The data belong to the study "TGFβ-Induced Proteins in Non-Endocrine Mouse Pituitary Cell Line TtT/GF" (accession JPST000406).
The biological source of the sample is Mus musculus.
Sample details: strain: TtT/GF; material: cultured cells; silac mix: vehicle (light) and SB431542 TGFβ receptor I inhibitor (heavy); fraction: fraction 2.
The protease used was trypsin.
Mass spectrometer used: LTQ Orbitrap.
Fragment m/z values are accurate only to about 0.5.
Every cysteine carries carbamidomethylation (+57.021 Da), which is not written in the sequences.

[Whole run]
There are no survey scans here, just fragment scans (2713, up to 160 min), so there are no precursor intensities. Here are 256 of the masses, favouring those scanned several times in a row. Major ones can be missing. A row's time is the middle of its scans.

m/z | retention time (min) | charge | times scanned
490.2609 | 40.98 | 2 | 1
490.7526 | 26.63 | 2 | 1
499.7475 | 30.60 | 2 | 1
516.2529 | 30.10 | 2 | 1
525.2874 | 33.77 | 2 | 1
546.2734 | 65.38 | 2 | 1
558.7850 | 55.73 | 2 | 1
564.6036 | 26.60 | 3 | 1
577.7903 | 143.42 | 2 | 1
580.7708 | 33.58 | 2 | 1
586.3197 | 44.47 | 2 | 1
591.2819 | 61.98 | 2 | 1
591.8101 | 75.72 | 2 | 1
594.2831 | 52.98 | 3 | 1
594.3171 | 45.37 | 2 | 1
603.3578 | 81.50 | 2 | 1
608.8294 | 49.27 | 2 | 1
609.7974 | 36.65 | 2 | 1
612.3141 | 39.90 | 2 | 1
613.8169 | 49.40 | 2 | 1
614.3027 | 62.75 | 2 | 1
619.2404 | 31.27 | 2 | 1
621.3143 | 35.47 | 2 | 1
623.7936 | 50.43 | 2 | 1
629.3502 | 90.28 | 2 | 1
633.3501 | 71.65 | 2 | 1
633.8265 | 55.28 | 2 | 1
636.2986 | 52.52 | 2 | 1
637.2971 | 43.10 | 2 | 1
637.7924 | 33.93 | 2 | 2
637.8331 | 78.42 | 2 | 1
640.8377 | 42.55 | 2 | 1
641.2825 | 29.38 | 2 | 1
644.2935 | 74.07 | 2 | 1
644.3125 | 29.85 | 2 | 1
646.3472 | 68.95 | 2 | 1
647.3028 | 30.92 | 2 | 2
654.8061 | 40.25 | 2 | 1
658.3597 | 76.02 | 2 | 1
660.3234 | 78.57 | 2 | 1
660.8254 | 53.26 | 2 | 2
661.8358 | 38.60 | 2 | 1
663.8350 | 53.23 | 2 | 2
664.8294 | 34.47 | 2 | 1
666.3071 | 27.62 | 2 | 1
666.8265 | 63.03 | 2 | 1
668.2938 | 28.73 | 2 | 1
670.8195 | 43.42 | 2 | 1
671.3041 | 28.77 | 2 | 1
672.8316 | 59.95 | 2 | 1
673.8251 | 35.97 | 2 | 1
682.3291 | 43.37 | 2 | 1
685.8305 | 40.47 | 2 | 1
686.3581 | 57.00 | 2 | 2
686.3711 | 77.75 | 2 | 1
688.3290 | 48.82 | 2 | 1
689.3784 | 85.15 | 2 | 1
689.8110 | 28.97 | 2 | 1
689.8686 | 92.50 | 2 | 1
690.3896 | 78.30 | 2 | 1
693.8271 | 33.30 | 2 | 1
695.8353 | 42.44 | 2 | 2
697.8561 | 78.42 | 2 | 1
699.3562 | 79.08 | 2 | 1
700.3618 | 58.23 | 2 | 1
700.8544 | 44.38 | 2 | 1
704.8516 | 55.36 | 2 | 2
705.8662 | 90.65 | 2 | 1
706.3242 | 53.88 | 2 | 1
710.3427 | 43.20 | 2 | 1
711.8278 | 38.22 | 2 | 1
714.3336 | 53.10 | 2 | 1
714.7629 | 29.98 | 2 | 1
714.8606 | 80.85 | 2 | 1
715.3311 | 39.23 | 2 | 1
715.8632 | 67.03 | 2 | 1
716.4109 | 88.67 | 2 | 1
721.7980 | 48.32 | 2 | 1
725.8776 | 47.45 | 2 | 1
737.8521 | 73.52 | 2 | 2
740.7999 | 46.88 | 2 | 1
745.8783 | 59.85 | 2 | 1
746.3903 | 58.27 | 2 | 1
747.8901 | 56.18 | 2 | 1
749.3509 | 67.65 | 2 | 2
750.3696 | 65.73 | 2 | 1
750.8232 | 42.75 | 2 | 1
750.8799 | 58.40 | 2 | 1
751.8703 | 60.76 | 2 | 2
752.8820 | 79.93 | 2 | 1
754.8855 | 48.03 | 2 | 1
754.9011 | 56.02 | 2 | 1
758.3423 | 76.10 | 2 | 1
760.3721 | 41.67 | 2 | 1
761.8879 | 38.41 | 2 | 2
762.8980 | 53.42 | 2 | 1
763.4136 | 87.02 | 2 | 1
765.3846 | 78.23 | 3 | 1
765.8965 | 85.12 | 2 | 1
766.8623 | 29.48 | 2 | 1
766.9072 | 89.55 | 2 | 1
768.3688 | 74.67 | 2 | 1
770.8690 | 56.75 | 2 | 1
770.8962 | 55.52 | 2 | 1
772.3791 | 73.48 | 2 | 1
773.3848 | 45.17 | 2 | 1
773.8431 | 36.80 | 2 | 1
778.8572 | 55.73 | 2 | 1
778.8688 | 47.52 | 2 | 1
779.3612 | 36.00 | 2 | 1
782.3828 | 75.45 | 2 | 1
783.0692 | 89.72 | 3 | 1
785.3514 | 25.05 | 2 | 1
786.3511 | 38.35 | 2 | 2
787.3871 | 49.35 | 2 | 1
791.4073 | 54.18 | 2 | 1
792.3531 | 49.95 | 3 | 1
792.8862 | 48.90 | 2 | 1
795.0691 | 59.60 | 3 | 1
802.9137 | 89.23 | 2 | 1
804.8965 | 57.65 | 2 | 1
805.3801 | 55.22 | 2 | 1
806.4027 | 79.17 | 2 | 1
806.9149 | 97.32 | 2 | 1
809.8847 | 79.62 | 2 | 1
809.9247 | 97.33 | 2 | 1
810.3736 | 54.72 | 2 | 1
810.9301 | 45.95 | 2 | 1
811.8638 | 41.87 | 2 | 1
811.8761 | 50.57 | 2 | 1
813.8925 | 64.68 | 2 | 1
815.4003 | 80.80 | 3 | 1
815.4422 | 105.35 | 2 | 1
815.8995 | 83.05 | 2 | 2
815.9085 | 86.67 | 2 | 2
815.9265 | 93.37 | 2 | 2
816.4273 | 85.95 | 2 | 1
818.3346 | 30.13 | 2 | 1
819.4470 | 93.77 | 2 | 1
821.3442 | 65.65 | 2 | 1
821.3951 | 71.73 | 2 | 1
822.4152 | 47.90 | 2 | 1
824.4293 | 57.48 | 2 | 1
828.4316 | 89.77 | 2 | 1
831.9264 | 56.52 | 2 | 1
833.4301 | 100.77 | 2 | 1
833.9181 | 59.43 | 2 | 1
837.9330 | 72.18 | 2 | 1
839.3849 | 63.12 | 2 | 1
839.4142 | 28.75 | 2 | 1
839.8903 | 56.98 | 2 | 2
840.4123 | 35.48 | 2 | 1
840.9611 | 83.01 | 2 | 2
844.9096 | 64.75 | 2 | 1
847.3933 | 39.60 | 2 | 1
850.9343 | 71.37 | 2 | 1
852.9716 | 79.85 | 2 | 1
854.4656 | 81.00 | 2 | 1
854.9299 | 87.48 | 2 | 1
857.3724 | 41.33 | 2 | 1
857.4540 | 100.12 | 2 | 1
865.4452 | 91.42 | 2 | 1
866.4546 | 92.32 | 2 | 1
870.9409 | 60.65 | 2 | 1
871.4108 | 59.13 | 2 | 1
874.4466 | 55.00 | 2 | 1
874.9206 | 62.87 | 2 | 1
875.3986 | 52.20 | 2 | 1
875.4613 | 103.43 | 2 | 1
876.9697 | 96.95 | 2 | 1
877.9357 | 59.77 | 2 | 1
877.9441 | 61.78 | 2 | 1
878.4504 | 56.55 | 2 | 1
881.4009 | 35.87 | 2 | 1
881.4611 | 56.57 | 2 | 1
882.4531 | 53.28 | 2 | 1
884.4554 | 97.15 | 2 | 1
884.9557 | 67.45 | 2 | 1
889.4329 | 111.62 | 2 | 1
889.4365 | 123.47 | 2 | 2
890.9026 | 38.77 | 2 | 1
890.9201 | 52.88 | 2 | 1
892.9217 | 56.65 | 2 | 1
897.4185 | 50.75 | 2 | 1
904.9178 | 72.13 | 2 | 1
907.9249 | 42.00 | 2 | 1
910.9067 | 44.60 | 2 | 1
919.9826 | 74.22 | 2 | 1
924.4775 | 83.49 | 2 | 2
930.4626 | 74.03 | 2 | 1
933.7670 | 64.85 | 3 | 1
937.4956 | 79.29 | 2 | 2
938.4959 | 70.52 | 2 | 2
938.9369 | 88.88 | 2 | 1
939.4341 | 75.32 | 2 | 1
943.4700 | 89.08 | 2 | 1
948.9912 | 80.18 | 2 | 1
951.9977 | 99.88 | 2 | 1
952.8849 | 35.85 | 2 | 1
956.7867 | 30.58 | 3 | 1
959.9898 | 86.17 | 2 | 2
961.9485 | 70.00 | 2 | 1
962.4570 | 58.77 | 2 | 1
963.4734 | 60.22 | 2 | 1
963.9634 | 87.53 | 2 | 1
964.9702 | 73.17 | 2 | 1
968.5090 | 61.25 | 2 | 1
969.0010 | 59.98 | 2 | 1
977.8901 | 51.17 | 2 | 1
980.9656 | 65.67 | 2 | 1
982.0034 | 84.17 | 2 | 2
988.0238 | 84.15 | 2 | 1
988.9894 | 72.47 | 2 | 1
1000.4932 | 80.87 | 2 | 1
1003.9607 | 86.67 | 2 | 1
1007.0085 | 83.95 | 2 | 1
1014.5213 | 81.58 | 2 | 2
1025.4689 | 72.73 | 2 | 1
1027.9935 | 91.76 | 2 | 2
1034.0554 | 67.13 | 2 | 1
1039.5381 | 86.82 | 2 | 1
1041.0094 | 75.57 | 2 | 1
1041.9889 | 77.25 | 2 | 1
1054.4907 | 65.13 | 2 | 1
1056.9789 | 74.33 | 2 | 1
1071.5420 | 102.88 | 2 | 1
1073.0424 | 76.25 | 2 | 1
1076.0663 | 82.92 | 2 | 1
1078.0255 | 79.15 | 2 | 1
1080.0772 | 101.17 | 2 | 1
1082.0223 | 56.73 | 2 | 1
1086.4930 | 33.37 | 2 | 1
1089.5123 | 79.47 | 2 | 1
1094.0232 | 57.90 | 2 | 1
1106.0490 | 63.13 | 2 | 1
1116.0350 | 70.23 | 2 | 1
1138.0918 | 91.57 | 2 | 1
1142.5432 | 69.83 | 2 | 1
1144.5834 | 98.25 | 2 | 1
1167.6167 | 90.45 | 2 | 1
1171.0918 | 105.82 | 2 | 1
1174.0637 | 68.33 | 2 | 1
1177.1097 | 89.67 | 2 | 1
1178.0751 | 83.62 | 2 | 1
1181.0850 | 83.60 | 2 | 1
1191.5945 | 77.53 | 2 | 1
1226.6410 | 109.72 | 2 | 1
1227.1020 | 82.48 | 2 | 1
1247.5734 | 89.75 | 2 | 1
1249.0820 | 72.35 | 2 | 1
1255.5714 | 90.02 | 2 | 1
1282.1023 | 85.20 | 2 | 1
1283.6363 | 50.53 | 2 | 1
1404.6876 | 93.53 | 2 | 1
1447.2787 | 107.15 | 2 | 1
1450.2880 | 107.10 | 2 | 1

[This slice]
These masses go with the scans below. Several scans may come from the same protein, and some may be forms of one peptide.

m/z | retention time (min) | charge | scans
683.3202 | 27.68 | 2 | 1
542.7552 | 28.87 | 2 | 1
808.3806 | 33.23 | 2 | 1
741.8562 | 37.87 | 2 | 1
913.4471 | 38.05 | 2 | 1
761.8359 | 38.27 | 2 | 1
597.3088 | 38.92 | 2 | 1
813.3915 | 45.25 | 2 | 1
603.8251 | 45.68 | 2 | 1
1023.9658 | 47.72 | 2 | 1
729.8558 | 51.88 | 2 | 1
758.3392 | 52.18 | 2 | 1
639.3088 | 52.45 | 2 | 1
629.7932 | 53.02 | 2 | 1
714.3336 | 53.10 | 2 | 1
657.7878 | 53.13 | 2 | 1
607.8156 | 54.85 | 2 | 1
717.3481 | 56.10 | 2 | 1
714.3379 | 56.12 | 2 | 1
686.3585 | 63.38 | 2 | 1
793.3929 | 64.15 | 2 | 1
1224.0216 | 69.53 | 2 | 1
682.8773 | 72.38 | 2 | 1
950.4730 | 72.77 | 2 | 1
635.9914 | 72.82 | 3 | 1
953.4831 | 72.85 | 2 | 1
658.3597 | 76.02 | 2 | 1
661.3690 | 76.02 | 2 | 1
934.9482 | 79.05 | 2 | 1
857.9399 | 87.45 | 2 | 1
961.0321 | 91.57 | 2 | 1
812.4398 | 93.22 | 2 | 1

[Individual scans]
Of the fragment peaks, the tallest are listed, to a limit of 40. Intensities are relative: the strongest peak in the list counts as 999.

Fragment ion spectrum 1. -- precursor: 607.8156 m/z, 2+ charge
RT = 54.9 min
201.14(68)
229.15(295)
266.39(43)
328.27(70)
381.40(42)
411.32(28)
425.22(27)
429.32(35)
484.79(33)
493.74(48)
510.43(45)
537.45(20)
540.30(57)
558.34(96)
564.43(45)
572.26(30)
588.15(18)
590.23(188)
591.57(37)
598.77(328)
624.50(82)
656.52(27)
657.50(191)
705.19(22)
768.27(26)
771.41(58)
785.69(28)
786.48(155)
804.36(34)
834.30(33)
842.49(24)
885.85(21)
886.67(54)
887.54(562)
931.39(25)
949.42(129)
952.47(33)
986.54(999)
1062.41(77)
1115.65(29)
Top candidate: VEVTEFEDIK(+6)
P(correct): 99%
Could also be: none
Protein: Protein SET (Set, Q9EQU5)
Peak assignments: y8 = 986.54, y7 = 887.54, precursor-H2O++ = 598.77, b2 = 229.15, y5 = 657.50, y6 = 786.48, b8 = 949.42, b5 = 558.34, b9 = 1062.41, b3 = 328.27, a2 = 201.14, b5-H2O = 540.30, y4 = 510.43, y2 = 266.39, y3 = 381.40, b4 = 429.32, b7 = 834.30, y9 = 1115.65, b4-H2O = 411.32, b8-H2O = 931.39

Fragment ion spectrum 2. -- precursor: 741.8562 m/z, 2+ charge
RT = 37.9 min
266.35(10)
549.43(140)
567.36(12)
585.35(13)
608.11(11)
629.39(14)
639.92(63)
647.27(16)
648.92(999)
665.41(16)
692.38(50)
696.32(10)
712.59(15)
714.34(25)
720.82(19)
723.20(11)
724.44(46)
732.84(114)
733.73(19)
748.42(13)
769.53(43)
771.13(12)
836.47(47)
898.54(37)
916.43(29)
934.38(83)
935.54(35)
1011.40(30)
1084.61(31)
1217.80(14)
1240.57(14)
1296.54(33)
Top candidate: VSPDGEEGYPGELK(+6)
P(correct): 99%
Could also be: none
Protein: Galactose mutarotase (Galm, Q8K157)
Peak assignments: y12++ = 648.92, y5 = 549.43, precursor-H2O++ = 732.84, b9 = 934.38, y12-H2O++ = 639.92, y13++ = 692.38, y7 = 769.53, y8 = 898.54, b9 isotope = 935.54, y12 = 1296.54, y10 = 1084.61, b9-H2O = 916.43, b7 = 714.34, b6 = 585.35, b6-H2O = 567.36, b7-H2O = 696.32

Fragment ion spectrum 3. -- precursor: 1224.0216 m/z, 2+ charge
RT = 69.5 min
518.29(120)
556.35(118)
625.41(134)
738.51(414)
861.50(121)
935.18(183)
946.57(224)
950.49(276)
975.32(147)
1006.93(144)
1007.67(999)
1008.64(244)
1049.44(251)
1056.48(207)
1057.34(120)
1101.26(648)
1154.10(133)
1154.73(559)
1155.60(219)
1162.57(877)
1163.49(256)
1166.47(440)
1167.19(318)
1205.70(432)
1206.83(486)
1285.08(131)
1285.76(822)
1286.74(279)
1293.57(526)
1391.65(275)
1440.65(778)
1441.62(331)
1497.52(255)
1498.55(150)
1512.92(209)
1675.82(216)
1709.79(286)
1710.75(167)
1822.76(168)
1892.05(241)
Top candidate: DMHGDSEYNIMFGPDICGPGTK(+6)
P(correct): 99%
Could also be: none
Protein: Calreticulin (Calr, P14211)
Peak assignments: y10 = 1007.67, b10 = 1162.57, y12 = 1285.76, b12 = 1440.65, y20++ = 1101.26, y11 = 1154.73, b11 = 1293.57, y21++ = 1166.47, y7 = 738.51, b12 isotope = 1441.62, b15 = 1709.79, y12 isotope = 1286.74, y9 = 950.49, b10 isotope = 1163.49, b9 = 1049.44, y10 isotope = 1008.64, y17 = 1892.05, y17++ = 946.57, y11 isotope = 1155.60, y15 = 1675.82, y14 = 1512.92, b16 = 1822.76, b15 isotope = 1710.75, y6 = 625.41, b5 = 556.35

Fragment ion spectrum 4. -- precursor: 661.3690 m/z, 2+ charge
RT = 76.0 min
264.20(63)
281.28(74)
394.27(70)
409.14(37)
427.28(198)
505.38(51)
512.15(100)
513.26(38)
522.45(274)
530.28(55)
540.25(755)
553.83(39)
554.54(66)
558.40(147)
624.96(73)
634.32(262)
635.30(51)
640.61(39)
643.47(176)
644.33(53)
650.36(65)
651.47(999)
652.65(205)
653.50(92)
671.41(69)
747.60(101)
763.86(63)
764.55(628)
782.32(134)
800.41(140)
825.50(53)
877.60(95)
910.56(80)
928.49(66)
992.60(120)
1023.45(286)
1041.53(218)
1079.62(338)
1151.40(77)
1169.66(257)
Top candidate: ELSDLIEQLQK(+6)
P(correct): 99%
Could also be: none
Protein: Periplakin (Ppl, Q9R269)
Peak assignments: y5 = 651.47, y9++ or b5-H2O = 540.25, y6 = 764.55, y9 = 1079.62, y4 = 522.45, y5-NH3 = 634.32, b10 = 1169.66, b9 = 1041.53, b4-H2O = 427.28, a6 = 643.47, b5 = 558.40, b7 = 800.41, y8 = 992.60, y7 = 877.60, b8-H2O = 910.56, y2 = 281.28, y3 = 394.27, b6 = 671.41, b8 = 928.49, y2-NH3 = 264.20, a5 = 530.28, y5-NH3 isotope = 635.30, y4-NH3 = 505.38

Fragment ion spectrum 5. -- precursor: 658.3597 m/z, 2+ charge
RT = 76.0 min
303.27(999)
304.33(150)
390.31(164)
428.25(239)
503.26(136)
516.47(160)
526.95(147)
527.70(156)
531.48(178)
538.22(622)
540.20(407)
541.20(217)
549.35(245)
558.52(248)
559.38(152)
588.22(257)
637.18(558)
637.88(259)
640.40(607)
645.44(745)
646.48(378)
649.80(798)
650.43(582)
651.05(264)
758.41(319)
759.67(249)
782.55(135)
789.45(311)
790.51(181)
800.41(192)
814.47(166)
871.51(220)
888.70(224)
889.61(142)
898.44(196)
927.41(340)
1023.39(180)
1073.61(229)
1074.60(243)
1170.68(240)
Compared with scan 4, this peptide measures about 6.02 Da lighter. Recurring here: scan 4's b5 and b7. Moved by the same mass: that scan's y4 to 516.47, y5 to 645.44, y6 to 758.41, y7 to 871.51, y9 to 1073.61.
Top candidate: ELSDLIEQLQK
P(correct): 99%
Could also be: none
Protein: Periplakin (Ppl, Q9R269)
Peak assignments: precursor-H2O++ = 649.80, y5 = 645.44, b5-H2O = 540.20, y5 isotope = 646.48, y6 = 758.41, b5 = 558.52, y9 = 1073.61, y7 = 871.51, b7 = 800.41, y4 = 516.47, b7-H2O = 782.55

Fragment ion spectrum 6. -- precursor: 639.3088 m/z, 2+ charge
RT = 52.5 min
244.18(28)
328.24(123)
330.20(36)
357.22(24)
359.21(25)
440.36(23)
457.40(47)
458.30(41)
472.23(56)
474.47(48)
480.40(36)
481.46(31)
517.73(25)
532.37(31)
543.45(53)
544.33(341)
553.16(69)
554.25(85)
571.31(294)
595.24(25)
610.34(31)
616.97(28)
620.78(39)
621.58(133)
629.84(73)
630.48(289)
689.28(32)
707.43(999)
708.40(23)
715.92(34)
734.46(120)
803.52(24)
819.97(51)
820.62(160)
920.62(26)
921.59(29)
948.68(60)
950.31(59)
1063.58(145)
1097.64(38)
Top candidate: VDDQIYSEFR(+6)
P(correct): 99%
Could also be: none
Protein: Protein PBDC1 (Pbdc1, Q9D0B6)
Peak assignments: y5 = 707.43, y4 = 544.33, b5 = 571.31, precursor-H2O++ = 630.48, y6 = 820.62, y8 = 1063.58, y2 = 328.24, b6 = 734.46, b5-NH3 = 554.25, y7 = 948.68, a5 = 543.45, y3 = 457.40, b4 = 458.30, b9 = 1097.64, b3 = 330.20, y8++ = 532.37, y5 isotope = 708.40

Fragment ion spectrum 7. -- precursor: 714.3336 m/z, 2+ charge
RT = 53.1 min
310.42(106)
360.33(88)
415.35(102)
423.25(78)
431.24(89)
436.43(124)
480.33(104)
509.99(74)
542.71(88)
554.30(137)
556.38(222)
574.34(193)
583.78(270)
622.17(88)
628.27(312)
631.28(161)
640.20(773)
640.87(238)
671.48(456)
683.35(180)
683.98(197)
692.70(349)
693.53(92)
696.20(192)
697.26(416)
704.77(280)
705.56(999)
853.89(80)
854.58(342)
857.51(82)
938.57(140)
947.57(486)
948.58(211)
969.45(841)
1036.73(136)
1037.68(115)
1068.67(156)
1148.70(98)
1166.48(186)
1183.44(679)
Top candidate: MLDVDGNEMIER(+6)
P(correct): 99%
Could also be: none
Protein: Calcium uptake protein 2, mitochondrial (Micu2, Q8CD10)
Peak assignments: precursor-H2O++ = 705.56, y8 = 969.45, y10 = 1183.44, y7 = 854.58, b5-H2O = 556.38, b5 = 574.34, y10-NH3 = 1166.48, y5 = 683.35, b6 = 631.28, y4 = 554.30, a4 = 431.24, y3 = 423.25

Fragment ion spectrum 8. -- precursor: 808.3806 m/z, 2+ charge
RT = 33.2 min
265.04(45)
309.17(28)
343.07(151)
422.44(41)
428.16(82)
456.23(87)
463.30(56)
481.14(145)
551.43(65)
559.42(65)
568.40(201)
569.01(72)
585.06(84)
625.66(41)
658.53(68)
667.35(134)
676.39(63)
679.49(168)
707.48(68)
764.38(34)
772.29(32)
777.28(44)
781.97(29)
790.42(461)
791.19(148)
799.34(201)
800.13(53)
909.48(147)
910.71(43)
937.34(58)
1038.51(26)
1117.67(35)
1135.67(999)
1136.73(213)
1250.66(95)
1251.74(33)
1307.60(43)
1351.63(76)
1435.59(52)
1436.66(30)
Top candidate: YTTDPETEQELQR(+6)
P(correct): 99%
Could also be: none
Protein: Periplakin (Ppl, Q9R269)
Peak assignments: y9 = 1135.67, b7-H2O = 790.42, y9 isotope = 1136.73, precursor-H2O++ = 799.34, y9++ = 568.40, y5 = 679.49, y7 = 909.48, b4 = 481.14, y11-H2O++ = 667.35, y10 = 1250.66, y11 = 1351.63, b6 = 707.48, y4 = 551.43, y9-H2O++ = 559.42, y11++ = 676.39, b8 = 937.34, b4-H2O = 463.30, b12 = 1435.59, b2 = 265.04, b11 = 1307.60, y3 = 422.44, y9-H2O = 1117.67, y10 isotope = 1251.74, b12 isotope = 1436.66, y2 = 309.17, y8 = 1038.51

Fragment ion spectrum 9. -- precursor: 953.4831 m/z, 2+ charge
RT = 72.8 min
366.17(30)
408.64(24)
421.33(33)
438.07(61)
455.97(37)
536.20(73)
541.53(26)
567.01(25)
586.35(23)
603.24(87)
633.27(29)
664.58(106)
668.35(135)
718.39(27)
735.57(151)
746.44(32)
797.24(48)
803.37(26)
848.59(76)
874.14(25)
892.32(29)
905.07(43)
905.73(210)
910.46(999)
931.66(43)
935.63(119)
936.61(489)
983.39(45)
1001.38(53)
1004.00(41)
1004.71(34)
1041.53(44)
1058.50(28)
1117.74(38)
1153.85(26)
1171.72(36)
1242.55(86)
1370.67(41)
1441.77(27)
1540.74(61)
Top candidate: NEEDATELVGLAQAVNAR(+6)
P(correct): 99%
Could also be: none
Protein: Ubiquitin-like modifier-activating enzyme 1 (Uba1, Q02053)
Peak assignments: y9 = 905.73, y7 = 735.57, y6 = 664.58, b12 = 1242.55, y8 = 848.59, y5 = 536.20, b15 = 1540.74, b9 = 1001.38, b9-H2O = 983.39, b10-NH3 = 1041.53, b13 = 1370.67, y11 = 1117.74, b11 = 1171.72, y10 = 1004.71, y3 = 366.17, b10 = 1058.50, y7-NH3 = 718.39, b14 = 1441.77

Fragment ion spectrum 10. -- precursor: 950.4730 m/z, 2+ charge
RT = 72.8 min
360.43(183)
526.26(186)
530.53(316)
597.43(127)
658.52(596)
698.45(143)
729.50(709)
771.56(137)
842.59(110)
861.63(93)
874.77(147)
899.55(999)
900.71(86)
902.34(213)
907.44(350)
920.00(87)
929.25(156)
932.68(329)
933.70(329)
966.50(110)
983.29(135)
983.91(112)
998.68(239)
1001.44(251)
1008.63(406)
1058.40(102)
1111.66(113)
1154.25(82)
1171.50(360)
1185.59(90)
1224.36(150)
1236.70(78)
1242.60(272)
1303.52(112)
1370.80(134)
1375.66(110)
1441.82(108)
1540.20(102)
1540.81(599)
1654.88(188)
Against scan 9, this peptide measures about 6.02 Da lighter. Shared peaks include that scan's b9, b10, b11, b12, b13, b14 and b15. Moved by the same mass: that scan's y3 to 360.43, y5 to 530.53, y6 to 658.52, y7 to 729.50, y8 to 842.59.
Top candidate: NEEDATELVGLAQAVNAR
P(correct): 99%
Could also be: none
Protein: Ubiquitin-like modifier-activating enzyme 1 (Uba1, Q02053)
Peak assignments: y9 = 899.55, y7 = 729.50, b15 = 1540.81, y6 = 658.52, b11 = 1171.50, y5 = 530.53, b12 = 1242.60, b9 = 1001.44, y10 = 998.68, b8 = 902.34, b16 = 1654.88, y3 = 360.43, b7-H2O = 771.56, b13 = 1370.80, y11 = 1111.66, y8 = 842.59, b14 = 1441.82, b10 = 1058.40, y9 isotope = 900.71

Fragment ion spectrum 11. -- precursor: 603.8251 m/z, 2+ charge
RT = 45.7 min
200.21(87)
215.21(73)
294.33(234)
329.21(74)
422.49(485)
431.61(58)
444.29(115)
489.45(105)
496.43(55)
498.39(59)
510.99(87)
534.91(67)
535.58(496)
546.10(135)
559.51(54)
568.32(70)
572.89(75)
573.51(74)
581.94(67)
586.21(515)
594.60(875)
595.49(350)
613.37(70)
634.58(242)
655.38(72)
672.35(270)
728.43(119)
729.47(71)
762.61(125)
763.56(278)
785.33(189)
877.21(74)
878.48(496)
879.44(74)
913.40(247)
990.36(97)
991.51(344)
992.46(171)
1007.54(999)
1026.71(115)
Top candidate: AQEDEVLQLR(+6)
P(correct): 99%
Could also be: none
Protein: Periplakin (Ppl, Q9R269)
Peak assignments: y8 = 1007.54, precursor-H2O++ = 594.60, y7 = 878.48, y4 = 535.58, y3 = 422.49, y6 = 763.56, b6 = 672.35, b8 = 913.40, y5 = 634.58, y2 = 294.33, b7 = 785.33, b4 = 444.29, b9 = 1026.71, b2 = 200.21, b3 = 329.21, y7 isotope = 879.44, b5 = 573.51, b6-NH3 = 655.38, y9++ = 568.32, y9-H2O++ = 559.51

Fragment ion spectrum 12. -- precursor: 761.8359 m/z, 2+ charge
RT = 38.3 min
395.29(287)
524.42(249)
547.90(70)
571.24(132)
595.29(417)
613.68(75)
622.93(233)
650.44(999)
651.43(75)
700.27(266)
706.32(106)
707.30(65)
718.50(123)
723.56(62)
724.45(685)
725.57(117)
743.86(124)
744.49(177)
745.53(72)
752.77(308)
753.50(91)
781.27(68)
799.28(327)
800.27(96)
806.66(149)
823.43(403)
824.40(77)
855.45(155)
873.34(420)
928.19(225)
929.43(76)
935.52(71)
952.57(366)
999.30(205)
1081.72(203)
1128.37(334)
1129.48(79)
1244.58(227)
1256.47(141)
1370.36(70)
Top candidate: YDYEEVEAEGANK(+6)
P(correct): 99%
Could also be: none
Protein: Phosphoglucomutase-1 (Pgm1, Q9D0F9)
Peak assignments: y7 = 724.45, y6 = 595.29, y8 = 823.43, y9 = 952.57, b9 = 1128.37, b6 = 799.28, precursor-H2O++ = 752.77, y4 = 395.29, b5 = 700.27, y5 = 524.42, y11++ = 622.93, y11 = 1244.58, b8 = 999.30, b11 = 1256.47, b4 = 571.24, y7 isotope = 725.57, y7-H2O = 706.32, b6 isotope = 800.27, b9 isotope = 1129.48, y8 isotope = 824.40, y9-NH3 = 935.52, b6-H2O = 781.27

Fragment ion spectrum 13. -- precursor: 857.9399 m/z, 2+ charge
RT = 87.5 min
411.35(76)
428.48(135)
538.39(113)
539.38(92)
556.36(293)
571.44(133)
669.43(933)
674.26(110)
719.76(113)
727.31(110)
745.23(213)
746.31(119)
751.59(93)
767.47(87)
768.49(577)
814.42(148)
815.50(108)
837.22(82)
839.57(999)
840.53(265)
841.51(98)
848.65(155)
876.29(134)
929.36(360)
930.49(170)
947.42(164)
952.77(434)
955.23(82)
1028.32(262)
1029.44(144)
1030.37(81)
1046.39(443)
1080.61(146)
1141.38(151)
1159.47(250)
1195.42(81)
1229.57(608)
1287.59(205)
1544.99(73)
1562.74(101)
Top candidate: EFNEDGALAVLQQFK(+6)
P(correct): 99%
Could also be: none
Protein: Heterogeneous nuclear ribonucleoprotein Q (Syncrip, Q7TMK9)
Peak assignments: y7 = 839.57, y5 = 669.43, y6 = 768.49, b10 = 1046.39, y8 = 952.77, b9-H2O = 929.36, y4 = 556.36, y7 isotope = 840.53, b11 = 1159.47, b7-H2O = 745.23, b12 = 1287.59, b9 = 947.42, y10 = 1080.61, y3 = 428.48, b8 = 876.29, y13++ = 719.76, y4-H2O = 538.39, b6-H2O = 674.26, b14 = 1562.74, y6-NH3 = 751.59, y3-NH3 = 411.35, b14-H2O = 1544.99

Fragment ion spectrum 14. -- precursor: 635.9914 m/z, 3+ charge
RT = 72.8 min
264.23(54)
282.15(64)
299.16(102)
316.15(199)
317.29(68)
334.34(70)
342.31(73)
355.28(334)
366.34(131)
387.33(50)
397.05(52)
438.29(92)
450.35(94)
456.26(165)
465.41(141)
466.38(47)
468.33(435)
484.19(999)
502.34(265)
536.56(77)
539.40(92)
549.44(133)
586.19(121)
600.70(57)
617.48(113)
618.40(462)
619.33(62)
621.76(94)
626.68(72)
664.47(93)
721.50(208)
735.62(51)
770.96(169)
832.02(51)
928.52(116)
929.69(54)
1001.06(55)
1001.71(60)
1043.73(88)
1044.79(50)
The same neutral mass as scan 9, at another charge and at about the same time. Recurring here: scan 9's b9, y3, y5, y6 and y7.
Top candidate: NEEDATELVGLAQAVNAR(+6)
P(correct): 90%
Could also be: none
Protein: Ubiquitin-like modifier-activating enzyme 1 (Uba1, Q02053)
Peak assignments: b3-H2O = 355.28, b14++ = 721.50, b15++ = 770.96, y4 = 465.41, y3 = 366.34, b11++ = 586.19, b12++ = 621.76, y6 = 664.47, y5 = 536.56, b9 = 1001.71, y7 = 735.62, y16++ = 832.02, y4 isotope = 466.38

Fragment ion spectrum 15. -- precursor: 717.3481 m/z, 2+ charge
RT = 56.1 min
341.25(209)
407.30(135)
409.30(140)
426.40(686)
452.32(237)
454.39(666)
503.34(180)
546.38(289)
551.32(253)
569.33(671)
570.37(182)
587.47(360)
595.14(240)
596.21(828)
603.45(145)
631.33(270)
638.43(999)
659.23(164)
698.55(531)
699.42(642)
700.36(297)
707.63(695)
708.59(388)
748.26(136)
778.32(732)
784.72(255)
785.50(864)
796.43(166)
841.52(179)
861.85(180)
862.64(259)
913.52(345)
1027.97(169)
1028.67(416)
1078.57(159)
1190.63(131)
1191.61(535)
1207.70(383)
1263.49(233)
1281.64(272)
Top candidate: EIYDQFGEEGLK(+6)
P(correct): 99%
Could also be: none
Protein: DnaJ homolog subfamily B member 4 (Dnajb4, Q9D832)
Peak assignments: y6 = 638.43, y7 = 785.50, y10++ = 596.21, y10 = 1191.61, y9 = 1028.67, y8 = 913.52, b11 = 1281.64, b5-H2O = 631.33, y4 = 452.32, b4-H2O = 503.34, b6 = 796.43

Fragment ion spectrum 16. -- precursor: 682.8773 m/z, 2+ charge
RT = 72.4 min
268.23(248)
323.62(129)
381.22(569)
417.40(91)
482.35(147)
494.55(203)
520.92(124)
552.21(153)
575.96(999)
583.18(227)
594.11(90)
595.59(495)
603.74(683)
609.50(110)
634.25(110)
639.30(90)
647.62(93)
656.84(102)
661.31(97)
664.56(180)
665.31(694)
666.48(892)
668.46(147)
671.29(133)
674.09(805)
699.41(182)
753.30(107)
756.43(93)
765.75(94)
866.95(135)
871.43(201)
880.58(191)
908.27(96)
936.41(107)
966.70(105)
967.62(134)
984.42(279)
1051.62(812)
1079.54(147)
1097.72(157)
Top candidate: DVVGNDVATILSR(+6)
P(correct): 99%
Could also be: none
Protein: Actin-binding protein WASF2 (Wasf2, Q8BH43)
Peak assignments: y11++ = 575.96, y6 = 666.48, y10 = 1051.62, precursor-H2O++ = 674.09, y3 = 381.22, y5 = 595.59, b10 = 984.42, y2 = 268.23, b9 = 871.43, y8 = 880.58, b7 = 699.41, b11 = 1097.72, b11-H2O = 1079.54, b10-NH3 = 967.62

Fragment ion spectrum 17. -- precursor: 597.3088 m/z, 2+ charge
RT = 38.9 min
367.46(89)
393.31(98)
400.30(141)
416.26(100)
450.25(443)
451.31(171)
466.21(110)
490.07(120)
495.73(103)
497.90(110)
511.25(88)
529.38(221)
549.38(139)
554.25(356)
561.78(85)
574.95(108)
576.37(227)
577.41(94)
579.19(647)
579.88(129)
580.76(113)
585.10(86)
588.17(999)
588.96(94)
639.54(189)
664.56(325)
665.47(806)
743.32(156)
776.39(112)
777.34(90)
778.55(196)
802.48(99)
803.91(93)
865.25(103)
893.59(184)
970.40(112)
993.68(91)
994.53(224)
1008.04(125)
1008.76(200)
Top candidate: ANDDIAQEIAK(+6)
P(correct): 99%
Could also be: none
Protein: Protein O-glucosyltransferase 1 (Poglut1, Q8BYB9)
Peak assignments: precursor-H2O++ = 588.17, y6 = 665.47, y5-H2O = 576.37, b5 = 529.38, y9 = 1008.76, y7 = 778.55, y8 = 893.59, b9 = 970.40, y4 = 466.21, b4 = 416.26, y5-H2O isotope = 577.41, b5-H2O = 511.25

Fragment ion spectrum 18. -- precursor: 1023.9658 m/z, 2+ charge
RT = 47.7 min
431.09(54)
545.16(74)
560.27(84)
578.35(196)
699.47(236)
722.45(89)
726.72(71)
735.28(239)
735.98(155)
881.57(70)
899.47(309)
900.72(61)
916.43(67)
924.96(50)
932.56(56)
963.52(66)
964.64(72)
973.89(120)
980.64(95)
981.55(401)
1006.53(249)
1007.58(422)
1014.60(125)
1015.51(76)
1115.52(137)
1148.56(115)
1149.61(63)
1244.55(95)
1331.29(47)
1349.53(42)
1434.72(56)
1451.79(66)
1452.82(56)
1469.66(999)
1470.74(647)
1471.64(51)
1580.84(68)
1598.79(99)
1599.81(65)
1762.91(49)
Top candidate: TPSYEPQETDSLGQMETK(+6)
P(correct): 99%
Could also be: none
Protein: Periplakin (Ppl, Q9R269)
Peak assignments: y13 = 1469.66, y13 isotope = 1470.74, y8 = 899.47, y13++ = 735.28, y6 = 699.47, b5 = 578.35, y10 = 1115.52, y9 = 1014.60, y17++ = 973.89, b10 = 1148.56, y14 = 1598.79, y11 = 1244.55, b5-H2O = 560.27, y17-H2O++ = 964.64, y14-H2O = 1580.84, y13-H2O = 1451.79, y14 isotope = 1599.81, b10 isotope = 1149.61, b8 = 932.56, b4-H2O = 431.09, y16++ = 924.96

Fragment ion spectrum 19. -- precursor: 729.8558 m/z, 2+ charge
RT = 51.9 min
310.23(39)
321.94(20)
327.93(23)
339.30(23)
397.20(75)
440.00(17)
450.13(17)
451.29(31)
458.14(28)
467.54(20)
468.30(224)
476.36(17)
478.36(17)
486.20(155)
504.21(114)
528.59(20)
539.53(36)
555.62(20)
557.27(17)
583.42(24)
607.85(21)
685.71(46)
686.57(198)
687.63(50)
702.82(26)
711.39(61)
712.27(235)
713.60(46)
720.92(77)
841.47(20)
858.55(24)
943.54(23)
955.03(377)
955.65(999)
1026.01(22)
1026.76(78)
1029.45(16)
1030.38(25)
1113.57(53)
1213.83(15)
Top candidate: ESESAPGDFSLSVK(+6)
P(correct): 99%
Could also be: none
Protein: Growth factor receptor-bound protein 2 (Grb2, Q60631)
Peak assignments: y9 = 955.65, y6 = 686.57, b5-H2O = 486.20, b5 = 504.21, y10 = 1026.76, precursor-H2O++ = 720.92, y11 = 1113.57, y6 isotope = 687.63, y5 = 539.53, b6-H2O = 583.42, y8 = 858.55, y3 = 339.30, y8-NH3 = 841.47

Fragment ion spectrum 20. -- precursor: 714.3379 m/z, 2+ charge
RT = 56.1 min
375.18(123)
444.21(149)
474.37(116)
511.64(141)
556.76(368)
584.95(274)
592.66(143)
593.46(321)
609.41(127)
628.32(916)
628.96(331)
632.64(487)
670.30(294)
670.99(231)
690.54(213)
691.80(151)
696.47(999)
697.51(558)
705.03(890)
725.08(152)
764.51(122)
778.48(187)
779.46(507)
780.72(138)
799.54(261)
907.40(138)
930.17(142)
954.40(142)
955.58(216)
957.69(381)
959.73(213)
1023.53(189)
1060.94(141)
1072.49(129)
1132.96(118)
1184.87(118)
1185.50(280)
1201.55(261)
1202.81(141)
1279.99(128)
Relative to scan 15, this peptide measures about 6.02 Da lighter. Shifted by that mass, divided by the ion's charge: scan 15's y6 to 632.64, y7 to 779.46, y8 to 907.40, y10 to 1185.50, y10++ to 593.46.
Top candidate: EIYDQFGEEGLK
P(correct): 90%
Could also be: none
Protein: DnaJ homolog subfamily B member 4 (Dnajb4, Q9D832)
Peak assignments: precursor-H2O++ = 705.03, y7 = 779.46, y6 = 632.64, y10++ = 593.46, y10 = 1185.50, b6-H2O = 778.48, y8 = 907.40

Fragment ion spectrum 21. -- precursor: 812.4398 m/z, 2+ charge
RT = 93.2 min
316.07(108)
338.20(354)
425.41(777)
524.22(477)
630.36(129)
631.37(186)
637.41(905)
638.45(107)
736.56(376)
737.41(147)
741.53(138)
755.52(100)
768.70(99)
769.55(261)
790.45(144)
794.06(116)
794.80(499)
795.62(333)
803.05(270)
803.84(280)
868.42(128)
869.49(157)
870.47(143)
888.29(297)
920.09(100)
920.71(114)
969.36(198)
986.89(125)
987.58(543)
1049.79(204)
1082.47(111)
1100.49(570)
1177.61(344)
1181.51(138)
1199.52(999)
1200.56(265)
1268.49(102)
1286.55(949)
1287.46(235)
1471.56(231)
Top candidate: DMSIQELAVLVSGQK(+6)
P(correct): 99%
Could also be: none
Protein: Periplakin (Ppl, Q9R269)
Peak assignments: b11 = 1199.52, b12 = 1286.55, y6 = 637.41, y4 = 425.41, b10 = 1100.49, b9 = 987.58, y5 = 524.22, y7 = 736.56, y3 = 338.20, y11 = 1177.61, b8 = 888.29, b11 isotope = 1200.56, b12 isotope = 1287.46, b14 = 1471.56, y10 = 1049.79, b9-H2O = 969.36, y7 isotope = 737.41, y8-NH3 = 790.45, b11-H2O = 1181.51, y9 = 920.71, b10-H2O = 1082.47, b3-H2O = 316.07, y6 isotope = 638.45, b12-H2O = 1268.49

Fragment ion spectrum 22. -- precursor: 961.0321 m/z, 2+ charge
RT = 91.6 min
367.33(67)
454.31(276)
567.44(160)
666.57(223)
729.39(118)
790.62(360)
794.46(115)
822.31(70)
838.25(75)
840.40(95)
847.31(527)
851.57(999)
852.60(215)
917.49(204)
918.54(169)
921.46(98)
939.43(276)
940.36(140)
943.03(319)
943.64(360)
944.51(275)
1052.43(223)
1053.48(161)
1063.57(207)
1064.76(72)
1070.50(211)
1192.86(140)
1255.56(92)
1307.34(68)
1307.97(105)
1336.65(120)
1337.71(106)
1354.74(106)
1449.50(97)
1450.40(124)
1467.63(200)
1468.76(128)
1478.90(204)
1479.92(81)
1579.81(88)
Top candidate: EVLTGNDEVIGQVLSTLK(+6)
P(correct): 99%
Could also be: none
Protein: V-type proton ATPase subunit S1 (Atp6ap1, Q9R1Q9)
Peak assignments: y8 = 851.57, y16++ = 847.31, y15++ = 790.62, b9-H2O = 939.43, y4 = 454.31, y6 = 666.57, b10-H2O = 1052.43, y8 isotope = 852.60, b10 = 1070.50, y10 = 1063.57, y14 = 1478.90, b14 = 1467.63, b10-H2O isotope = 1053.48, y5 = 567.44, b9-H2O isotope = 940.36, y11 = 1192.86, b14 isotope = 1468.76, b13-H2O = 1336.65, b7 = 729.39, y7 = 794.46, b13 = 1354.74, y12 = 1307.97, b8-H2O = 840.40, b12 = 1255.56, y15 = 1579.81, y14 isotope = 1479.92, y16-H2O++ = 838.25, y10 isotope = 1064.76, y3 = 367.33

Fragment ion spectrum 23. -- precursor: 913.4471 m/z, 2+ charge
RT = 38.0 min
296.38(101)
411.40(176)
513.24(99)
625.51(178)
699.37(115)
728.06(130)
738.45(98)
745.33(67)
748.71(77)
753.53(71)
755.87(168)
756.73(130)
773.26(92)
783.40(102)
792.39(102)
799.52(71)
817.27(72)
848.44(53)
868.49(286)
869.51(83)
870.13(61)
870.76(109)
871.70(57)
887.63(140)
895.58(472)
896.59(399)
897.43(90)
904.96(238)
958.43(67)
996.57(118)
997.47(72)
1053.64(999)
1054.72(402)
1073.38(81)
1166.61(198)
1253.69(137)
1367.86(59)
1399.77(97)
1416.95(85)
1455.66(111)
Top candidate: LEESNSIGQDQTLTER(+6)
P(correct): 99%
Could also be: none
Protein: SRSF protein kinase 1 (Srpk1, O70551)
Peak assignments: y9 = 1053.64, y9 isotope = 1054.72, y7 = 868.49, y10 = 1166.61, y5 = 625.51, y3 = 411.40, y11 = 1253.69, y13++ = 728.06, y8 = 996.57, y14++ = 792.39, y14-H2O++ = 783.40, b7 = 773.26, y7 isotope = 869.51, b10 = 1073.38, y8 isotope = 997.47, y6 = 753.53, b9 = 958.43, a7 = 745.33, y12 = 1367.86

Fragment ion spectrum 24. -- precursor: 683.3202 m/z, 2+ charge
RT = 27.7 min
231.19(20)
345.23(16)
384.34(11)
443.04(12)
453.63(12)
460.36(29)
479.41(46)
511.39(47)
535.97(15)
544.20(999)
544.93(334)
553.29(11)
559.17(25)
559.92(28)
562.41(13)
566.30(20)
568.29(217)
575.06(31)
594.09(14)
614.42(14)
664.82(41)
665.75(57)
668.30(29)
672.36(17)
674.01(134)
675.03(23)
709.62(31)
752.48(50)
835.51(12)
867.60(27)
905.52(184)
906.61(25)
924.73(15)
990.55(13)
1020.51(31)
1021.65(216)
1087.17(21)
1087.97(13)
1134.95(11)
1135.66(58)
Top candidate: TENPGDASDLQGR(+6)
P(correct): 99%
Could also be: none
Protein: Periplakin (Ppl, Q9R269)
Peak assignments: y11++ = 568.29, y10 = 1021.65, precursor-H2O++ = 674.01, y11 = 1135.66, y7 = 752.48, y10++ = 511.39, y4 = 479.41, b7-NH3 = 668.30, y8 = 867.60, b2 = 231.19, b3 = 345.23

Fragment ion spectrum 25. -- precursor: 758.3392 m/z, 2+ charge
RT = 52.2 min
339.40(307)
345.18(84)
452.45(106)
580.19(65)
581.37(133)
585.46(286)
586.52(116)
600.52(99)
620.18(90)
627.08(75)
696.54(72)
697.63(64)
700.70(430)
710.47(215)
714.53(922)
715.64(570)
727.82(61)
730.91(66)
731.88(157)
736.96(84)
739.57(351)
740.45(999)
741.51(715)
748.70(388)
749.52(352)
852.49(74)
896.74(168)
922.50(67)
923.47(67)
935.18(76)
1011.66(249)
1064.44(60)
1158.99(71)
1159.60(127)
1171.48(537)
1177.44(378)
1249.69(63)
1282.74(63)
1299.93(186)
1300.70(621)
Top candidate: SQECDWEEISVK(+6)
P(correct): 99%
Could also be: none
Protein: Periplakin (Ppl, Q9R269)
Peak assignments: y10 = 1300.70, y9 = 1171.48, b9 = 1177.44, y3 = 339.40, y8 = 1011.66, y6 = 710.47, y7 = 896.74, y5 = 581.37, b9-H2O = 1159.60, y4 = 452.45, b5 = 620.18, b3 = 345.18, b7 = 935.18, y10-H2O = 1282.74, b8 = 1064.44

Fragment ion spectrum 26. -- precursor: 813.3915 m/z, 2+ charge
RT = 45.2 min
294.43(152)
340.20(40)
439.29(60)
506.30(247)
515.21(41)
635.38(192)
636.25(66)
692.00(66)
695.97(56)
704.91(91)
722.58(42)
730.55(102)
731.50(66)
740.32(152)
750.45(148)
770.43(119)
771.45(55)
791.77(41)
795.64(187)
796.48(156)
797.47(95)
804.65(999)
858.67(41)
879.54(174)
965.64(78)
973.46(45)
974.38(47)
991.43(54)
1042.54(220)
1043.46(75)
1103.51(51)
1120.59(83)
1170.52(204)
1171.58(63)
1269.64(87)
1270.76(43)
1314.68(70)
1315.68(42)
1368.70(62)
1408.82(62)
Top candidate: QEVVQYEDEPDLR(+6)
P(correct): 99%
Could also be: none
Protein: Periplakin (Ppl, Q9R269)
Peak assignments: precursor-H2O++ = 804.65, y4 = 506.30, y8 = 1042.54, y9 = 1170.52, y5 = 635.38, y7 = 879.54, y12-H2O++ = 740.32, y2 = 294.43, y6 = 750.45, y10 = 1269.64, b9 = 1120.59, y8 isotope = 1043.46, b11-H2O = 1314.68, y5 isotope = 636.25, y9 isotope = 1171.58, y11 = 1368.70, b4-NH3 = 439.29, b8 = 991.43, b9-NH3 = 1103.51, b8-NH3 = 974.38, b8-H2O = 973.46, y10 isotope = 1270.76, b3-NH3 = 340.20

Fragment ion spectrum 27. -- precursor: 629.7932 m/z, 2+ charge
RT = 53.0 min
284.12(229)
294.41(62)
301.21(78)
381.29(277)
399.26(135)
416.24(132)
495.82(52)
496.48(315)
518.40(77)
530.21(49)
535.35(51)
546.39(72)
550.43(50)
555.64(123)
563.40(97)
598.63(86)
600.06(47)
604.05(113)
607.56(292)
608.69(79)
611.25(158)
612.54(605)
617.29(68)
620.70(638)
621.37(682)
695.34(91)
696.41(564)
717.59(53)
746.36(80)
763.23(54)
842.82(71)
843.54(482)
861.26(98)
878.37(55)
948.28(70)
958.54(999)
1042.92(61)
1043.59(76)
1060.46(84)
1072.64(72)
Top candidate: WNDFAEDSLR(+6)
P(correct): 99%
Could also be: none
Protein: Dynamin-like GTPase OPA1, mitochondrial (Opa1, P58281)
Peak assignments: y8 = 958.54, precursor-H2O++ = 620.70, y6 = 696.41, y7 = 843.54, y4 = 496.48, y3 = 381.29, b2-NH3 = 284.12, b3-NH3 = 399.26, b3 = 416.24, b4 = 563.40, b9-H2O = 1060.46, b6-NH3 = 746.36, b2 = 301.21, y9 = 1072.64, b4-NH3 = 546.39, b5-NH3 = 617.29, y2 = 294.41, b7 = 878.37, b6 = 763.23, a4 = 535.35

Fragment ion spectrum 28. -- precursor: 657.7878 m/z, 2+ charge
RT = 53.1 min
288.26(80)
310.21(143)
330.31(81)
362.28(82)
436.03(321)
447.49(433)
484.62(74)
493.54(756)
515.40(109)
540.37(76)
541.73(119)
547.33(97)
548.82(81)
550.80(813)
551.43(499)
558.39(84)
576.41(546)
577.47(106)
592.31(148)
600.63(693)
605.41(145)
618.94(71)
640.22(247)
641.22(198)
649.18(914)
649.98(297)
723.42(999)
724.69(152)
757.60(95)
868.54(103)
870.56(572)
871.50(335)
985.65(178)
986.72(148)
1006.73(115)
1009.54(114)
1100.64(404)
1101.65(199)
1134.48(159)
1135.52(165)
Top candidate: DVDDFFEHER(+6)
P(correct): 99%
Could also be: none
Protein: Sorting nexin-6 (Snx6, Q6P8X1)
Peak assignments: y5 = 723.42, precursor-H2O++ = 649.18, y8++ = 550.80, y7++ = 493.54, y9++ = 600.63, y6 = 870.56, y4 = 576.41, y3 = 447.49, y8 = 1100.64, y6 isotope = 871.50, y6++ = 436.03, y8 isotope = 1101.65, y7 = 985.65, b9 = 1134.48, b5 = 592.31, y2 = 310.21, y4 isotope = 577.47, b7 = 868.54, y4-H2O = 558.39, y5++ = 362.28, b3 = 330.31, y7-H2O++ = 484.62

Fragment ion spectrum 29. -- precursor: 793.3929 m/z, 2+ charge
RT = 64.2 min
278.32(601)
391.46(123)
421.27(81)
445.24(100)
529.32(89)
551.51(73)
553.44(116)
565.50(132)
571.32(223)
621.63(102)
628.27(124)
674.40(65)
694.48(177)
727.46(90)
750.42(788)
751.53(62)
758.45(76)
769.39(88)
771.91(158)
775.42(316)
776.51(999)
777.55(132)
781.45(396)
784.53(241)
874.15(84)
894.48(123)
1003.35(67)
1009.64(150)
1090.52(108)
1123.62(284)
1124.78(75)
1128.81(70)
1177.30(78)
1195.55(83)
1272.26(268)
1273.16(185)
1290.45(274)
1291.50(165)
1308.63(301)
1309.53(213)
Top candidate: EFSVNDLSESSIPR(+6)
P(correct): 99%
Could also be: none
Protein: Motile sperm domain-containing protein 2 (Mospd2, Q9CWP6)
Peak assignments: y2 = 278.32, y7 = 781.45, b12 = 1308.63, y10 = 1123.62, precursor-H2O++ = 784.53, b12 isotope = 1309.53, y6 = 694.48, y9 = 1009.64, y5 = 565.50, y3 or y7++ = 391.46, y8 = 894.48, y10-H2O++ = 553.44, b10-H2O = 1090.52, b4-H2O = 445.24, b11 = 1195.55, y10 isotope = 1124.78, b9-H2O = 1003.35, b6-H2O = 674.40

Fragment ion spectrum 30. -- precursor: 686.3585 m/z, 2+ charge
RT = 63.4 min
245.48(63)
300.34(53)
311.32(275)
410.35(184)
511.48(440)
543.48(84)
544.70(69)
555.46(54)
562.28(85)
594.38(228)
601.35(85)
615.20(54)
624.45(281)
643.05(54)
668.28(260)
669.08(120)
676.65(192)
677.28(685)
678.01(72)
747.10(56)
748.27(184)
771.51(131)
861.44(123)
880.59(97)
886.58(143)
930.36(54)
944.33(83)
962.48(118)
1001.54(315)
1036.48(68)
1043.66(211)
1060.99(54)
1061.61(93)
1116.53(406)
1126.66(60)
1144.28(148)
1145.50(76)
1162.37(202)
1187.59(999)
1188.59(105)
Top candidate: ALADDDFLTVTGK(+6)
P(correct): 99%
Could also be: none
Protein: DNA replication licensing factor MCM4 (Mcm4, P49717)
Peak assignments: y11 = 1187.59, precursor-H2O++ = 677.28, y5 = 511.48, y10 = 1116.53, y9 = 1001.54, y6 = 624.45, y3 = 311.32, y11++ = 594.38, y4 = 410.35, b7 = 748.27, y8 = 886.58, y7 = 771.51, b8 = 861.44, b9 = 962.48, y11 isotope = 1188.59, b10 = 1061.61, b6 = 601.35

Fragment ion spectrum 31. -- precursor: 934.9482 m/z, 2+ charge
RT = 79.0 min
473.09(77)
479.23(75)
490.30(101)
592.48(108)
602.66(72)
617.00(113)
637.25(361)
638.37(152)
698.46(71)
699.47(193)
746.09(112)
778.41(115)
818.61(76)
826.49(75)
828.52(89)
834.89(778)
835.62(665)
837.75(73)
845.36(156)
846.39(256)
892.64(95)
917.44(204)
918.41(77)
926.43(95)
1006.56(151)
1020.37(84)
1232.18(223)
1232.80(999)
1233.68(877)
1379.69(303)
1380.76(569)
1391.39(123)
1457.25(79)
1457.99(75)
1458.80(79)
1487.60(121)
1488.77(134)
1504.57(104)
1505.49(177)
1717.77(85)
Top candidate: FDVQFPENNWINPDK(+6)
P(correct): 99%
Could also be: none
Protein: DnaJ homolog subfamily A member 2 (Dnaja2, Q9QYJ0)
Peak assignments: y10 = 1232.80, y10 isotope = 1233.68, b5 = 637.25, y11 = 1379.69, b7-NH3 = 846.39, b7-H2O = 845.36, b5 isotope = 638.37, y8 = 1006.56, b12-NH3 isotope = 1488.77, b12-NH3 = 1487.60, y6 = 778.41, y10++ = 617.00, y5 = 592.48, b12 = 1504.57, b4 = 490.30, y7 = 892.64, b4-NH3 = 473.09, y4 = 479.23

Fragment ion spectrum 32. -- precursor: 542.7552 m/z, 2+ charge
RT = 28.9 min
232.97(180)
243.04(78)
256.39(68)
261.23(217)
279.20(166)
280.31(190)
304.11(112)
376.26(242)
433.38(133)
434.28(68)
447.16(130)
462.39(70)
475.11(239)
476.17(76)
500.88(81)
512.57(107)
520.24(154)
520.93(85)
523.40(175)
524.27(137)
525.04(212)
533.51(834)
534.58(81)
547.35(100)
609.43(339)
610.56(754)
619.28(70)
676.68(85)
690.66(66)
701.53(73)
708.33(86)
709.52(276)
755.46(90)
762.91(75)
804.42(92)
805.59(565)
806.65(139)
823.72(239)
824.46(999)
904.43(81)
Top candidate: MEDVSNEVR(+6)
P(correct): 99%
Could also be: none
Protein: Versican core protein (Vcan, E9PYH0)
Peak assignments: y7 = 824.46, precursor-H2O++ = 533.51, y5 = 610.56, b7 = 805.59, y6 = 709.52, b3 = 376.26, b2 = 261.23, y2 = 280.31, y4 = 523.40, b7 isotope = 806.65, b8 = 904.43

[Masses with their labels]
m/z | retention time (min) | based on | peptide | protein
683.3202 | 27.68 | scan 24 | TENPGDASDLQGR(+6) | Ppl
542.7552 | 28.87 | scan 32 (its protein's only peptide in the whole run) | MEDVSNEVR(+6) | Vcan (rests on one peptide)
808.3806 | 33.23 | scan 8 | YTTDPETEQELQR(+6) | Ppl
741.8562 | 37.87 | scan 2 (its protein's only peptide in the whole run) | VSPDGEEGYPGELK(+6) | Galm (rests on one peptide)
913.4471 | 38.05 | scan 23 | LEESNSIGQDQTLTER(+6) | Srpk1
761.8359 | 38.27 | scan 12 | YDYEEVEAEGANK(+6) | Pgm1
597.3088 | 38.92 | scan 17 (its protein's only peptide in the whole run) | ANDDIAQEIAK(+6) | Poglut1 (rests on one peptide)
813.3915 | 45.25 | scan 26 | QEVVQYEDEPDLR(+6) | Ppl
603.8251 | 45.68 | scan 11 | AQEDEVLQLR(+6) | Ppl
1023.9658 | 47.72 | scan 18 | TPSYEPQETDSLGQMETK(+6) | Ppl
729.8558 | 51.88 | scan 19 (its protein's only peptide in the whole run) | ESESAPGDFSLSVK(+6) | Grb2 (rests on one peptide)
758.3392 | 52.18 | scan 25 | SQECDWEEISVK(+6) | Ppl
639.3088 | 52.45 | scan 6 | VDDQIYSEFR(+6) | Pbdc1
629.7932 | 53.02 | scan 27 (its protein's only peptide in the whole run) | WNDFAEDSLR(+6) | Opa1 (rests on one peptide)
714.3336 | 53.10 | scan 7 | MLDVDGNEMIER(+6) | Micu2
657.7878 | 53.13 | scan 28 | DVDDFFEHER(+6) | Snx6
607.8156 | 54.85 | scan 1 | VEVTEFEDIK(+6) | Set
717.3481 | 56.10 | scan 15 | EIYDQFGEEGLK(+6) | Dnajb4
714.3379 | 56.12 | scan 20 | EIYDQFGEEGLK | Dnajb4
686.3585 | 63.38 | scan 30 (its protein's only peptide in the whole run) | ALADDDFLTVTGK(+6) | Mcm4 (rests on one peptide)
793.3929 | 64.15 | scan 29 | EFSVNDLSESSIPR(+6) | Mospd2
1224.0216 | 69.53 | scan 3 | DMHGDSEYNIMFGPDICGPGTK(+6) | Calr
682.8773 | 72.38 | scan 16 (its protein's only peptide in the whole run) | DVVGNDVATILSR(+6) | Wasf2 (rests on one peptide)
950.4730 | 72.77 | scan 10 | NEEDATELVGLAQAVNAR | Uba1
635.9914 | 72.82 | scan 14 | NEEDATELVGLAQAVNAR(+6) | Uba1
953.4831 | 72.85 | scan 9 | NEEDATELVGLAQAVNAR(+6) | Uba1
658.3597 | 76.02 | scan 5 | ELSDLIEQLQK | Ppl
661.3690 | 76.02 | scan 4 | ELSDLIEQLQK(+6) | Ppl
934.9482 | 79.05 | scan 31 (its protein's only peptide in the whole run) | FDVQFPENNWINPDK(+6) | Dnaja2 (rests on one peptide)
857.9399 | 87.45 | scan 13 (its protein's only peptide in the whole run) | EFNEDGALAVLQQFK(+6) | Syncrip (rests on one peptide)
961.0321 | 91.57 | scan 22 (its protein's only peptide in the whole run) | EVLTGNDEVIGQVLSTLK(+6) | Atp6ap1 (rests on one peptide)
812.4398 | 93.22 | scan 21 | DMSIQELAVLVSGQK(+6) | Ppl

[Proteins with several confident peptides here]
- Scans 4, 5, 8, 11, 18, 21, 24, 25 and 26: 8 peptides of Periplakin (Ppl, Q9R269). These scans cover residues 26-36, 491-503, 747-764, 1003-1012, 1236-1248, 1352-1364, 1689-1700 and 1741-1755 of its 1755 residues.